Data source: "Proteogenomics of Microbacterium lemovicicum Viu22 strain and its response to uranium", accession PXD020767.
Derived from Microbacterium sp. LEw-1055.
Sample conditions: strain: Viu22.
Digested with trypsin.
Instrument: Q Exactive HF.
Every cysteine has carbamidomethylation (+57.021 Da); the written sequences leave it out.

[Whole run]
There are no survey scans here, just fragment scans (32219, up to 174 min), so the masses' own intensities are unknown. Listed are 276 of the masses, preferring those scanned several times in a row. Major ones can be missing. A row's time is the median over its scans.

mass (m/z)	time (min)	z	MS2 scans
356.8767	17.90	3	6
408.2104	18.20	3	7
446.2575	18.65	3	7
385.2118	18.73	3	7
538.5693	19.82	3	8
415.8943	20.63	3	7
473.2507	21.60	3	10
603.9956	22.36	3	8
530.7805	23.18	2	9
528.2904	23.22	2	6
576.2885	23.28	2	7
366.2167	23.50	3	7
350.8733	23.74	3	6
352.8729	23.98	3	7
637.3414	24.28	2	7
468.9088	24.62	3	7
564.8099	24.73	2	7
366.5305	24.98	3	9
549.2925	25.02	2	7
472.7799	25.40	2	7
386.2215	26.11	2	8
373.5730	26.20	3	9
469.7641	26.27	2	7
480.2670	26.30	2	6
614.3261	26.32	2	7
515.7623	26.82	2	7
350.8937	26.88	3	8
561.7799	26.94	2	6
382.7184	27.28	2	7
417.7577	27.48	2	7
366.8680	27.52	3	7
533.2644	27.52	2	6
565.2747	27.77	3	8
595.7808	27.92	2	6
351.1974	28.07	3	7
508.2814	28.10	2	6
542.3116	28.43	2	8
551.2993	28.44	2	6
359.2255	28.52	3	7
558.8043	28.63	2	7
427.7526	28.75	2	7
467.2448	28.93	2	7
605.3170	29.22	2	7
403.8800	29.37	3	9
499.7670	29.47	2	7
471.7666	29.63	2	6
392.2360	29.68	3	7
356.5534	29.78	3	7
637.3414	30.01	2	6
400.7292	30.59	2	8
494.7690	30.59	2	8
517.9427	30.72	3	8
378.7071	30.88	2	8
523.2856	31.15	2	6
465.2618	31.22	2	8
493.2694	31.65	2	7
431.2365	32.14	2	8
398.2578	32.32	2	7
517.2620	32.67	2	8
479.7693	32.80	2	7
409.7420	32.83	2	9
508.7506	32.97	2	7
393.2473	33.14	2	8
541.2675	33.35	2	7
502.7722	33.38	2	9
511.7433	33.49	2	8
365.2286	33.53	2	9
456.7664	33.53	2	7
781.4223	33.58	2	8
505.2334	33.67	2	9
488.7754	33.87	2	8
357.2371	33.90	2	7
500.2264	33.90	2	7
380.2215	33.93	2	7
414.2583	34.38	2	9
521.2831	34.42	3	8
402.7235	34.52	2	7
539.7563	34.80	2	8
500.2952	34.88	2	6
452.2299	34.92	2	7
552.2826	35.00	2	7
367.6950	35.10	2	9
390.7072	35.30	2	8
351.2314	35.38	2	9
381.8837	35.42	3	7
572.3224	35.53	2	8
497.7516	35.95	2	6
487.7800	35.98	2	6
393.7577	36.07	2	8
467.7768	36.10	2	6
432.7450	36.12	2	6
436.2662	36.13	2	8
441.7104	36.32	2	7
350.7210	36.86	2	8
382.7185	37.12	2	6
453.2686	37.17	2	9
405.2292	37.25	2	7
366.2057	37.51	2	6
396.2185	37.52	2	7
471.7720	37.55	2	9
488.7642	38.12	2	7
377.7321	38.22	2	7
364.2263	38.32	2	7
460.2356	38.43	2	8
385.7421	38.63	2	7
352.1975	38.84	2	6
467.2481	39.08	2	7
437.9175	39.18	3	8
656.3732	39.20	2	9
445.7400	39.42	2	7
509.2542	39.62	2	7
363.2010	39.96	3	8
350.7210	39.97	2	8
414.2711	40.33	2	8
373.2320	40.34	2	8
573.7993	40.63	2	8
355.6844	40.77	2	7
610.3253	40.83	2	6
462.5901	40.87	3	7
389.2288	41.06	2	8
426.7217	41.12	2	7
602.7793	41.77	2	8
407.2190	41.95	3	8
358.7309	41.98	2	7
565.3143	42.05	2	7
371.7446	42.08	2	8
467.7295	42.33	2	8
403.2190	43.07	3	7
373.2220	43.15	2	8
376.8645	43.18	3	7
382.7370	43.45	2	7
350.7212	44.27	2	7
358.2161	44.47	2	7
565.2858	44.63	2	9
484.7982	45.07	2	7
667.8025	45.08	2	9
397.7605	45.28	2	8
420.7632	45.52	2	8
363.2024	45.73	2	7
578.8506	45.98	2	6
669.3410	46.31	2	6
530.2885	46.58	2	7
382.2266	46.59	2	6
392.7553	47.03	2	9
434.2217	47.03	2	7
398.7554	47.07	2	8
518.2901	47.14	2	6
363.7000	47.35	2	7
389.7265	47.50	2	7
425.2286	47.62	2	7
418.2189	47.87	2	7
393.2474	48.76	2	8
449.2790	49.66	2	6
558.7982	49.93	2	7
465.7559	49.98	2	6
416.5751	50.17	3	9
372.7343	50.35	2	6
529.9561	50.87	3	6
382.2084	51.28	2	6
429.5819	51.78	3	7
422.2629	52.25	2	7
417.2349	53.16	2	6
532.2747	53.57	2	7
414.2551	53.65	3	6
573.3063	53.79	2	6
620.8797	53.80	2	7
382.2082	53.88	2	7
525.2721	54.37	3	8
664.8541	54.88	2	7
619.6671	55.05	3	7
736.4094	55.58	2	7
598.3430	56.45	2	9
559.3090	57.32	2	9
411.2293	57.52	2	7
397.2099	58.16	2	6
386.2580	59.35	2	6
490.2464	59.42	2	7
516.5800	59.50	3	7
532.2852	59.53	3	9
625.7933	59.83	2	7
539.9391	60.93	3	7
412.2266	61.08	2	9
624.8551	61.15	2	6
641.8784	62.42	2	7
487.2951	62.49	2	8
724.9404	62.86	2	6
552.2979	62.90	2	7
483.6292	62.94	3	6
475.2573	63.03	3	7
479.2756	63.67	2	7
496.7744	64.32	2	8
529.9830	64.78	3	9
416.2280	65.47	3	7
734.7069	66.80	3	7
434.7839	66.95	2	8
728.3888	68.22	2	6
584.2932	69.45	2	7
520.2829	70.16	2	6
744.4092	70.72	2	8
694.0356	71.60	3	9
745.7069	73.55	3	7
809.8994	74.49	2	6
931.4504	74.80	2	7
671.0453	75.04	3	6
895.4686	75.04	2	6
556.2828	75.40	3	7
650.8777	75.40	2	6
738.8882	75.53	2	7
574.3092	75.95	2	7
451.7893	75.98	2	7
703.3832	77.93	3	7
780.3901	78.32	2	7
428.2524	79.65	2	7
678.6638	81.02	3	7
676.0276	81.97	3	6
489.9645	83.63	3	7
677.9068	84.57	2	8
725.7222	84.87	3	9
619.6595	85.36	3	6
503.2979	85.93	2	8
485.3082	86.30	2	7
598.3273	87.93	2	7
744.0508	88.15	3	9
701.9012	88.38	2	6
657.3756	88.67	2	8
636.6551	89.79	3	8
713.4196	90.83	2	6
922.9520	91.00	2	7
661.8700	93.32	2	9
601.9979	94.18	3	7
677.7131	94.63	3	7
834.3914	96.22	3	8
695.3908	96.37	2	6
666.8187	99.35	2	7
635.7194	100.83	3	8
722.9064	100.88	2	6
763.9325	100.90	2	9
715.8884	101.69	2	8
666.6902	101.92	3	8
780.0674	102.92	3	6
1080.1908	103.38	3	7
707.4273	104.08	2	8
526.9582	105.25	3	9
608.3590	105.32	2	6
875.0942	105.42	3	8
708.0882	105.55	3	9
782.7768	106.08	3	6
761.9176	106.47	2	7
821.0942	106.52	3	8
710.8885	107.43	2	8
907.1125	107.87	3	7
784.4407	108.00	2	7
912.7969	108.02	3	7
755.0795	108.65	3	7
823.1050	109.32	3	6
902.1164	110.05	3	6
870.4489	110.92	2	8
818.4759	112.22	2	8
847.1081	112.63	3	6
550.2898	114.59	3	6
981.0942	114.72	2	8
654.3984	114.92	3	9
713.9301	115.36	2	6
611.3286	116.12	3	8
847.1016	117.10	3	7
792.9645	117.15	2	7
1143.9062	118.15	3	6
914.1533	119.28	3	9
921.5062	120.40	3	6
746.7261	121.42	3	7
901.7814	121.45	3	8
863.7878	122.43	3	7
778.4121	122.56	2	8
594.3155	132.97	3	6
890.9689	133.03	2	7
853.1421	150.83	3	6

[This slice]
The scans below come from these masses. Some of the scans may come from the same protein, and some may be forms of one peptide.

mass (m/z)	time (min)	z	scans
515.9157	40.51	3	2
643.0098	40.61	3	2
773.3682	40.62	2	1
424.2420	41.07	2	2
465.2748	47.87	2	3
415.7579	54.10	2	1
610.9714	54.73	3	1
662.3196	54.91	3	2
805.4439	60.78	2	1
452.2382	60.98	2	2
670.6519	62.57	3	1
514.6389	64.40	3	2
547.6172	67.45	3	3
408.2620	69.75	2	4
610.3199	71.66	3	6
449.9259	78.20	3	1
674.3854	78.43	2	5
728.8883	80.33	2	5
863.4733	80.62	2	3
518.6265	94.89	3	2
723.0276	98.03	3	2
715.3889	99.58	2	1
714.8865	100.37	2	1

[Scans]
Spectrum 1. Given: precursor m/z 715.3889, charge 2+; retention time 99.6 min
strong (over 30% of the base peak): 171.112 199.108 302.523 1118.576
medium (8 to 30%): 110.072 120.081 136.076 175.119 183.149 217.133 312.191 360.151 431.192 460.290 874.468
Sequence: TPIPFDALDVVSR
Reliability: strong, 90%
Annotation:
175.119 → y_1
460.290 → y_4
874.468 → y_8
1118.576 → y_10
199.108 → b_2
312.191 → b_3
171.112 → a_2
431.192 → int. PFDA
120.081 → Imm-F

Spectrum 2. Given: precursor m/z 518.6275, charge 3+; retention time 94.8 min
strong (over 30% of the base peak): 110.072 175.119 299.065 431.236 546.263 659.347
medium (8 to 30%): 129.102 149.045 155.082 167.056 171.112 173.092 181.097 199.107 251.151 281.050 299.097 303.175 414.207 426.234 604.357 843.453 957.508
Sequence: ATLPTLNALIDQGAR
Reliability: very strong, 99%
Annotation:
175.119 → y_1
303.175 → y_3
431.236 → y_4
546.263 → y_5
659.347 → y_6
957.508 → y_9
173.092 → b_2
414.207 → y_4-NH3
155.082 → b_2-H2O
171.112 → int. PT-CO
181.097 → int. PT-H2O
199.107 → int. PT
426.234 → int. PTLN

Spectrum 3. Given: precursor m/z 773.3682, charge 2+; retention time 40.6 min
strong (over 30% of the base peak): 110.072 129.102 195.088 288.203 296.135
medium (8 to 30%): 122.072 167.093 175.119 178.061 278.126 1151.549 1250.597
Sequence: GHTVASASTMEADLR
Reliability: strong, 90%
Annotation:
175.119 → y_1
288.203 → y_2
1250.597 → y_12
195.088 → b_2
296.135 → b_3
278.126 → b_3-H2O
167.093 → a_2
110.072 → Imm-H

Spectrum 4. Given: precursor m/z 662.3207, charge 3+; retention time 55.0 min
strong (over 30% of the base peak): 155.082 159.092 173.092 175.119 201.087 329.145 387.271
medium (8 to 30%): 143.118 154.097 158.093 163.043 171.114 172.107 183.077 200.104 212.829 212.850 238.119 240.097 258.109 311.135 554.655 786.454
Sequence: AEQAGPTWQDDAGRDLVR
Reliability: strong, 90%
Annotation:
175.119 → y_1
387.271 → y_3
786.454 → y_7
201.087 → b_2
329.145 → b_3
158.093 → y_1-NH3
183.077 → b_2-H2O
311.135 → b_3-H2O
173.092 → a_2
155.082 → int. GP
172.107 → int. QA-CO
200.104 → int. QA
240.097 → int. EQ-H2O
258.109 → int. EQ
159.092 → Imm-W

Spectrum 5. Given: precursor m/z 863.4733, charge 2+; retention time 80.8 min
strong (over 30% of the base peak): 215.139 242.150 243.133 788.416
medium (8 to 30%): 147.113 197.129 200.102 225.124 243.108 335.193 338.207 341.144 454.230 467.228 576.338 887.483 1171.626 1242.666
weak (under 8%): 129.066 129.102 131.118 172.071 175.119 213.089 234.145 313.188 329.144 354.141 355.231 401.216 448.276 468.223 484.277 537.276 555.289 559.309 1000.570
Sequence: EIIQAGNLVPDQLTSK
Reliability: very strong, 99%
Annotation:
147.113 → y_1
234.145 → y_2
335.193 → y_3
448.276 → y_4
576.338 → y_5
788.416 → y_7
887.483 → y_8
1000.570 → y_9
1171.626 → y_11
1242.666 → y_12
243.133 → b_2
484.277 → b_4
129.102 → y_1-H2O
559.309 → y_5-NH3
225.124 → b_2-H2O
338.207 → b_3-H2O
215.139 → a_2
129.066 → int. AG
172.071 → int. GN
197.129 → int. VP
200.102 → int. QA
213.089 → int. PD
242.150 → int. IQ
243.108 → int. AGN
313.188 → int. IQA
341.144 → int. PDQ
454.230 → int. PDQL

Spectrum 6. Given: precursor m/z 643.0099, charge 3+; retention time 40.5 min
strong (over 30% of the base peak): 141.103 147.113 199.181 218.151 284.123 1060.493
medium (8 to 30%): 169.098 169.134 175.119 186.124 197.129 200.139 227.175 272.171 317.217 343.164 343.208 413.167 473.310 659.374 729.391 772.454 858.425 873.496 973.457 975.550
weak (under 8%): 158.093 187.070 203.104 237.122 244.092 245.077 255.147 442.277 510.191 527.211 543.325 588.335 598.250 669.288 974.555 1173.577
Sequence: VPADENAAGKTTIADGVVAK
Reliability: very strong, 99%
Annotation:
147.113 → y_1
218.151 → y_2
317.217 → y_3
473.310 → y_5
588.335 → y_6
659.374 → y_7
772.454 → y_8
873.496 → y_9
974.555 → y_10
197.129 → b_2
200.139 → y_2-H2O
169.134 → a_2
244.092 → int. ADG
284.123 → int. PAD
343.164 → int. ADGV
413.167 → int. PADE
527.211 → int. PADEN
598.250 → int. PADENA
Likely also present: ILSDEGETVAPR [z=2] - y_1 175.119, b_2 227.175, y_2 272.171, y_3 343.208, y_4 442.277, y_5 543.325, y_7 729.391, y_9 973.457, y_10 1060.493, y_11 1173.577

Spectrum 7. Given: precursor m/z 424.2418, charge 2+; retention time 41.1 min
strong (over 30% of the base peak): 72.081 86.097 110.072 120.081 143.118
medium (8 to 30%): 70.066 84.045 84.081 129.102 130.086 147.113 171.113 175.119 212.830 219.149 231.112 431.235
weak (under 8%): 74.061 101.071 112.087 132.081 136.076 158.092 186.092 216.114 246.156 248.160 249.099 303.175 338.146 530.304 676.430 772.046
Sequence: GIFVQAGR
Reliability: moderate, 70%
Competing matches: none of these (very weak, 30%)
Annotation:
175.119 → y_1
303.175 → y_3
431.235 → y_4
530.304 → y_5
171.113 → b_2
158.092 → y_1-NH3
143.118 → a_2
72.081 → Imm-V
84.045 → Imm-Q-NH3
86.097 → Imm-L/I
101.071 → Imm-Q
112.087 → Imm-R-NH3
120.081 → Imm-F

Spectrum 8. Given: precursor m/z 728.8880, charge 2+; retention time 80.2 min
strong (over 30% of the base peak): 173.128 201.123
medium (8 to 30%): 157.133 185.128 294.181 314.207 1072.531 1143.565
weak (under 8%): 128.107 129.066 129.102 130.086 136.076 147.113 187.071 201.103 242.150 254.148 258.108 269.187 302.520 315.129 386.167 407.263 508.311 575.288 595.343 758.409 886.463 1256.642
Sequence: SIIAGEQYSTIFK
Reliability: very strong, 99%
Annotation:
147.113 → y_1
294.181 → y_2
407.263 → y_3
508.311 → y_4
595.343 → y_5
758.409 → y_6
886.463 → y_7
1072.531 → y_9
1143.565 → y_10
1256.642 → y_11
201.123 → b_2
314.207 → b_3
129.102 → y_1-H2O
130.086 → y_1-NH3
173.128 → a_2
129.066 → int. AG
157.133 → int. IA-CO
185.128 → int. IA
187.071 → int. GE
242.150 → int. IAG
258.108 → int. EQ
315.129 → int. GEQ
386.167 → int. AGEQ
136.076 → Imm-Y

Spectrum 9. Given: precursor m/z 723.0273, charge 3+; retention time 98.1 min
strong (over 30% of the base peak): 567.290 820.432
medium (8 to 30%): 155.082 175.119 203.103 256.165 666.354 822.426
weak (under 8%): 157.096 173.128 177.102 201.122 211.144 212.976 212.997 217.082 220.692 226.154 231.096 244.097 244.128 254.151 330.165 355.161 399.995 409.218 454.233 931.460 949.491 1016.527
Sequence: VGVISELDDSGFQPGVSASFR
Reliability: strong, 90%
Annotation:
175.119 → y_1
409.218 → y_3
567.290 → y_5
666.354 → y_6
820.432 → y_8
157.096 → b_2
256.165 → b_3
931.460 → y_9-NH3
155.082 → int. PG
173.128 → int. IS-CO
201.122 → int. IS
217.082 → int. SE
244.128 → int. GVS
254.151 → int. PGV
330.165 → int. ISE

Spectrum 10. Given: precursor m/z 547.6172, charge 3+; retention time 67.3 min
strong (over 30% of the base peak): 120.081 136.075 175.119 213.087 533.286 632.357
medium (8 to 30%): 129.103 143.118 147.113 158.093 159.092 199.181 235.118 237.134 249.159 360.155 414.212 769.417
Sequence: YIHPDFVHVMVAGR
Reliability: strong, 90%
Annotation:
175.119 → y_1
533.286 → y_5
632.357 → y_6
769.417 → y_7
414.212 → b_3
158.093 → y_1-NH3
249.159 → a_2
213.087 → int. PD
235.118 → int. HP
237.134 → int. VH
360.155 → int. PDF
120.081 → Imm-F
136.075 → Imm-Y

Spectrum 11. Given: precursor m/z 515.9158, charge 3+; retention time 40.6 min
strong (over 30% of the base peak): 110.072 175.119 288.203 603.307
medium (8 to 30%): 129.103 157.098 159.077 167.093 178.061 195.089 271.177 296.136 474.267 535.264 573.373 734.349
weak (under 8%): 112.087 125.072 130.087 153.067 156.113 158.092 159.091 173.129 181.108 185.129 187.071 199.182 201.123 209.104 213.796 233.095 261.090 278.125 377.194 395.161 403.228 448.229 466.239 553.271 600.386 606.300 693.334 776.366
Same neutral mass as scan 3, in a different charge state and at about the same time. The peaks in common include that scan's b_2, b_3, y_1 and y_2.
Sequence: GHTVASASTMEADLR
Reliability: very strong, 99%
Annotation:
175.119 → y_1
288.203 → y_2
403.228 → y_3
474.267 → y_4
603.307 → y_5
734.349 → y_6
195.089 → b_2
296.136 → b_3
466.239 → b_5
553.271 → b_6
158.092 → y_1-NH3
271.177 → y_2-NH3
278.125 → b_3-H2O
377.194 → b_4-H2O
448.229 → b_5-H2O
535.264 → b_6-H2O
606.300 → b_7-H2O
693.334 → b_8-H2O
167.093 → a_2
159.077 → int. AS
173.129 → int. TV-CO
187.071 → int. AD
201.123 → int. TV
233.095 → int. TM
261.090 → int. ME
110.072 → Imm-H
112.087 → Imm-R-NH3

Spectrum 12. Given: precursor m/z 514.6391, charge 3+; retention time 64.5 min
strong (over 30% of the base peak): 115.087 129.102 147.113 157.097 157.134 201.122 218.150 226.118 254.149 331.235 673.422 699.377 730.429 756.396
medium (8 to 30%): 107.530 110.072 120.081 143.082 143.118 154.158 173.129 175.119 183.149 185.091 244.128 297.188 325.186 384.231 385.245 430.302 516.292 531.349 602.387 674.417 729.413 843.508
Sequence: LNRVTDGIAATVLAK
Reliability: very strong, 99%
Annotation:
147.113 → y_1
218.150 → y_2
331.235 → y_3
430.302 → y_4
531.349 → y_5
602.387 → y_6
673.422 → y_7
384.231 → b_3
699.377 → b_6
756.396 → b_7
129.102 → y_1-H2O
201.122 → y_2-NH3
385.245 → y_8-NH3^2+
115.087 → int. AA-CO
143.082 → int. AA
226.118 → int. AAT-H2O
244.128 → int. AAT

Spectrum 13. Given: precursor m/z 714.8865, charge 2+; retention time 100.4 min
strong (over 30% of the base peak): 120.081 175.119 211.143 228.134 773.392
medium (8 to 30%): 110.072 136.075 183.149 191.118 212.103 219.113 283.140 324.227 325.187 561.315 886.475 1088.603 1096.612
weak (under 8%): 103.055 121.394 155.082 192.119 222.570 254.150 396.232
Sequence: FANPLLPDTVWR
Reliability: very strong, 99%
Annotation:
175.119 → y_1
561.315 → y_4
773.392 → y_6
886.475 → y_7
1096.612 → y_9
219.113 → b_2
191.118 → a_2
183.149 → int. PL-CO
211.143 → int. PL
212.103 → int. NP
283.140 → int. ANP
324.227 → int. PLL
325.187 → int. NPL
120.081 → Imm-F

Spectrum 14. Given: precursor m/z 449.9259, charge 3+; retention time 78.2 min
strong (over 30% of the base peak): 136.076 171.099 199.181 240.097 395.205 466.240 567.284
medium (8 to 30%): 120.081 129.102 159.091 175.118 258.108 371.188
Sequence: IIEQAILTAYGR
Reliability: strong, 90%
Annotation:
175.118 → y_1
395.205 → y_3
466.240 → y_4
567.284 → y_5
199.181 → a_2
240.097 → int. EQ-H2O
258.108 → int. EQ
136.076 → Imm-Y

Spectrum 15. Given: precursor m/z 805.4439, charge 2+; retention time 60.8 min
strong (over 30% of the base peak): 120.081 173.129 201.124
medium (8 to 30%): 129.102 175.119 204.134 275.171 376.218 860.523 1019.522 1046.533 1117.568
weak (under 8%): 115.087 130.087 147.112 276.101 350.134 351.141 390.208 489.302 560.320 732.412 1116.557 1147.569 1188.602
Sequence: SIFSDSIKDKLTAGK
Reliability: very strong, 99%
Annotation:
147.112 → y_1
204.134 → y_2
275.171 → y_3
376.218 → y_4
489.302 → y_5
860.523 → y_8
201.124 → b_2
129.102 → y_1-H2O
130.087 → y_1-NH3
173.129 → a_2
350.134 → int. FSD
120.081 → Imm-F

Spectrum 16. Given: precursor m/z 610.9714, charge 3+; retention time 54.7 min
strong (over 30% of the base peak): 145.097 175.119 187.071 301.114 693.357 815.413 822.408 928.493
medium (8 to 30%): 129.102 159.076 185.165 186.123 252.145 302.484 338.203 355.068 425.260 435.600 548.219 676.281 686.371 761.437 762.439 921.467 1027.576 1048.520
Sequence: HTDHGQQVIENFLHR
Reliability: very strong, 99%
Annotation:
175.119 → y_1
425.260 → y_3
686.371 → y_5
815.413 → y_6
928.493 → y_7
1027.576 → y_8
548.219 → b_5
676.281 → b_6

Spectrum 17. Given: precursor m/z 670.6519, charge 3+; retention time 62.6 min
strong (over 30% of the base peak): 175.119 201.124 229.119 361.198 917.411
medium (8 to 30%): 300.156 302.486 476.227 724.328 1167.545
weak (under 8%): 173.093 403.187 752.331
Sequence: VEAMFAGHHIPTQDDWR
Reliability: strong, 90%
Annotation:
175.119 → y_1
361.198 → y_2
476.227 → y_3
917.411 → y_7
1167.545 → y_9
229.119 → b_2
300.156 → b_3
201.124 → a_2

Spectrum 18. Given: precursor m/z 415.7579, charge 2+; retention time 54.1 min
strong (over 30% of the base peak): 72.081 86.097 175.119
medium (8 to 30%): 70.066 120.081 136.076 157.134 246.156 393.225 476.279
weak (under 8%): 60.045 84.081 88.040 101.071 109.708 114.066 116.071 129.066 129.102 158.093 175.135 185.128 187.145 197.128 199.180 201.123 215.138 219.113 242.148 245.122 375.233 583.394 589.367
Sequence: GALLTLSR
Reliability: very strong, 99%
Annotation:
175.119 → y_1
375.233 → y_3
476.279 → y_4
589.367 → y_5
129.066 → b_2
242.148 → b_3
158.093 → y_1-NH3
245.122 → y_2-NH3
101.071 → a_2
157.134 → int. AL-CO
185.128 → int. AL
187.145 → int. LT-CO
197.128 → int. LT-H2O
201.123 → int. LS
215.138 → int. LT
60.045 → Imm-S
86.097 → Imm-L/I

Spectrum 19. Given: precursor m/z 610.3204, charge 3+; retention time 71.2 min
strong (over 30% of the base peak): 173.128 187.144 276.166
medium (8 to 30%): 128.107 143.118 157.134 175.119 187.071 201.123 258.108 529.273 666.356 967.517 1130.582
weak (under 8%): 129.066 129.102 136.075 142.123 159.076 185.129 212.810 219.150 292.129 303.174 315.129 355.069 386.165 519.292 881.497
Relative to scan 8, this peptide measures about 372.18 Da heavier. Shared peaks include scan 8's b_2. Shifted by that mass: scan 8's y_1 to 519.292 (y_4 here), y_2 to 666.356 (y_5 here), y_5 to 967.517 (y_8 here), y_6 to 1130.582 (y_9 here).
Sequence: SIIAGEQYSTIFKDTR
Reliability: strong, 90%
Annotation:
175.119 → y_1
276.166 → y_2
519.292 → y_4
666.356 → y_5
967.517 → y_8
1130.582 → y_9
201.123 → b_2
173.128 → a_2
129.066 → int. AG
157.134 → int. IA-CO
159.076 → int. GE-CO
185.129 → int. IA
187.071 → int. GE
258.108 → int. EQ
292.129 → int. QY
315.129 → int. GEQ
386.165 → int. AGEQ
136.075 → Imm-Y

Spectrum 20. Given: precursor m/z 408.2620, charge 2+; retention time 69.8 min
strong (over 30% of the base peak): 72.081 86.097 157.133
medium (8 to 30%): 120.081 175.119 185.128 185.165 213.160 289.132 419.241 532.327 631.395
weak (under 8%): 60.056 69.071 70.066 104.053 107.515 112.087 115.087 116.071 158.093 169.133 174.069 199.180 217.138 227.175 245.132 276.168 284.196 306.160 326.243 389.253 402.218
Sequence: AIVLLMR
Reliability: very strong, 99%
Annotation:
175.119 → y_1
306.160 → y_2
419.241 → y_3
532.327 → y_4
631.395 → y_5
185.128 → b_2
284.196 → b_3
158.093 → y_1-NH3
289.132 → y_2-NH3
402.218 → y_3-NH3
157.133 → a_2
185.165 → int. IV-CO
199.180 → int. LL-CO
213.160 → int. IV
217.138 → int. LM-CO
227.175 → int. LL
245.132 → int. LM
326.243 → int. IVL
72.081 → Imm-V
86.097 → Imm-L/I
104.053 → Imm-M
112.087 → Imm-R-NH3

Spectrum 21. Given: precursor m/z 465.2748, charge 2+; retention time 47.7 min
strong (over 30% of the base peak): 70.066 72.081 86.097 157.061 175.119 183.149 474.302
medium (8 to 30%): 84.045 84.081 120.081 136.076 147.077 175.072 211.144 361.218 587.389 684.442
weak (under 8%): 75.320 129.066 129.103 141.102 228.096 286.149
Sequence: SSAPLLSVR
Reliability: very strong, 99%
Annotation:
175.119 → y_1
361.218 → y_3
474.302 → y_4
587.389 → y_5
684.442 → y_6
175.072 → b_2
157.061 → b_2-H2O
228.096 → b_3-H2O
147.077 → a_2
183.149 → int. PL-CO
211.144 → int. PL
70.066 → Imm-P
72.081 → Imm-V
86.097 → Imm-L/I

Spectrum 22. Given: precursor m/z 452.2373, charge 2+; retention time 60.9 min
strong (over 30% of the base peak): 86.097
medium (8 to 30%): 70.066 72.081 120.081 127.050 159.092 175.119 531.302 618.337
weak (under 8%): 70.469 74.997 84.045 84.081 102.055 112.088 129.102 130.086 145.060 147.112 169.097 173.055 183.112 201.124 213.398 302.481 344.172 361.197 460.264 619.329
Sequence: GDLSAVWR
Reliability: very strong, 99%
Annotation:
175.119 → y_1
361.197 → y_2
460.264 → y_3
531.302 → y_4
618.337 → y_5
173.055 → b_2
344.172 → y_2-NH3
145.060 → a_2
183.112 → int. LS-H2O
201.124 → int. LS
72.081 → Imm-V
86.097 → Imm-L/I
112.088 → Imm-R-NH3
159.092 → Imm-W

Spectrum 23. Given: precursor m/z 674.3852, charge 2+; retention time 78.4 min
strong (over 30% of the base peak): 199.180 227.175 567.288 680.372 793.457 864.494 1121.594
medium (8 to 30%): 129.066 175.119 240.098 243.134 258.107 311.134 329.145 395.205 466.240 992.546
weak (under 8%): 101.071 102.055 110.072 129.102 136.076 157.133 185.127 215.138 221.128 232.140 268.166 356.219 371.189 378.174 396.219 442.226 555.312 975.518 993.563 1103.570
The same neutral mass as scan 14, in a different charge state and at about the same time. Recurring here: scan 14's y_1, y_3, y_4 and y_5.
Sequence: IIEQAILTAYGR
Reliability: very strong, 99%
Annotation:
175.119 → y_1
232.140 → y_2
395.205 → y_3
466.240 → y_4
567.288 → y_5
680.372 → y_6
793.457 → y_7
864.494 → y_8
992.546 → y_9
1121.594 → y_10
227.175 → b_2
356.219 → b_3
555.312 → b_5
378.174 → y_3-NH3
975.518 → y_9-NH3
199.180 → a_2
157.133 → int. AI-CO
185.127 → int. AI
215.138 → int. LT
240.098 → int. EQ-H2O
243.134 → int. IE
258.107 → int. EQ
311.134 → int. EQA-H2O
329.145 → int. EQA
371.189 → int. IEQ
442.226 → int. IEQA
101.071 → Imm-Q
102.055 → Imm-E
136.076 → Imm-Y

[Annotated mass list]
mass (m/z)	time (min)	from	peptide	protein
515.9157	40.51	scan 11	GHTVASASTMEADLR	-
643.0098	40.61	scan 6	VPADENAAGKTTIADGVVAK	Asp23/Gls24 family envelope stress response protein (A0AAD3ZZ12)
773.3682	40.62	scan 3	GHTVASASTMEADLR	-
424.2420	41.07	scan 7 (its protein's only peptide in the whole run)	GIFVQAGR (uncertain)	Cell division protein FtsK (A0A4Y4B7H6), if the peptide is right (rests on one peptide)
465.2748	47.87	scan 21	SSAPLLSVR	-
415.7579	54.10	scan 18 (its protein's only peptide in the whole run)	GALLTLSR	Pseudouridine synthase (A0A4Y3QHT6) (rests on one peptide)
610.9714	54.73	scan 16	HTDHGQQVIENFLHR	-
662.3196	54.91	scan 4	AEQAGPTWQDDAGRDLVR	-
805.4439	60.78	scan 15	SIFSDSIKDKLTAGK	-
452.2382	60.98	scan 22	GDLSAVWR	-
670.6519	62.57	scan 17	VEAMFAGHHIPTQDDWR	-
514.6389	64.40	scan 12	LNRVTDGIAATVLAK	-
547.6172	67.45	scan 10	YIHPDFVHVMVAGR	-
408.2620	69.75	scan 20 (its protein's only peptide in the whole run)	AIVLLMR	Cytochrome bc1 complex Rieske iron-sulfur subunit (A0A2T7WXB2) (rests on one peptide)
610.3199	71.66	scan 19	SIIAGEQYSTIFKDTR	Sugar ABC transporter substrate-binding protein (A0A147ET96)
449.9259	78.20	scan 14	IIEQAILTAYGR	-
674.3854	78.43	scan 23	IIEQAILTAYGR	-
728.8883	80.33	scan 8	SIIAGEQYSTIFK	Sugar ABC transporter substrate-binding protein (A0A147ET96)
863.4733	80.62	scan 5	EIIQAGNLVPDQLTSK	-
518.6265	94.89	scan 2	ATLPTLNALIDQGAR	-
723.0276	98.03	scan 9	VGVISELDDSGFQPGVSASFR	-
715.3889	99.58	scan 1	TPIPFDALDVVSR	-
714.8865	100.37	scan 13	FANPLLPDTVWR	-

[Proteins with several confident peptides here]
- Scans 8 and 19: 2 peptides of Sugar ABC transporter substrate-binding protein (NS220_15935, A0A147ET96, Microbacterium testaceum). These scans cover residues 300-315 of its 380 residues.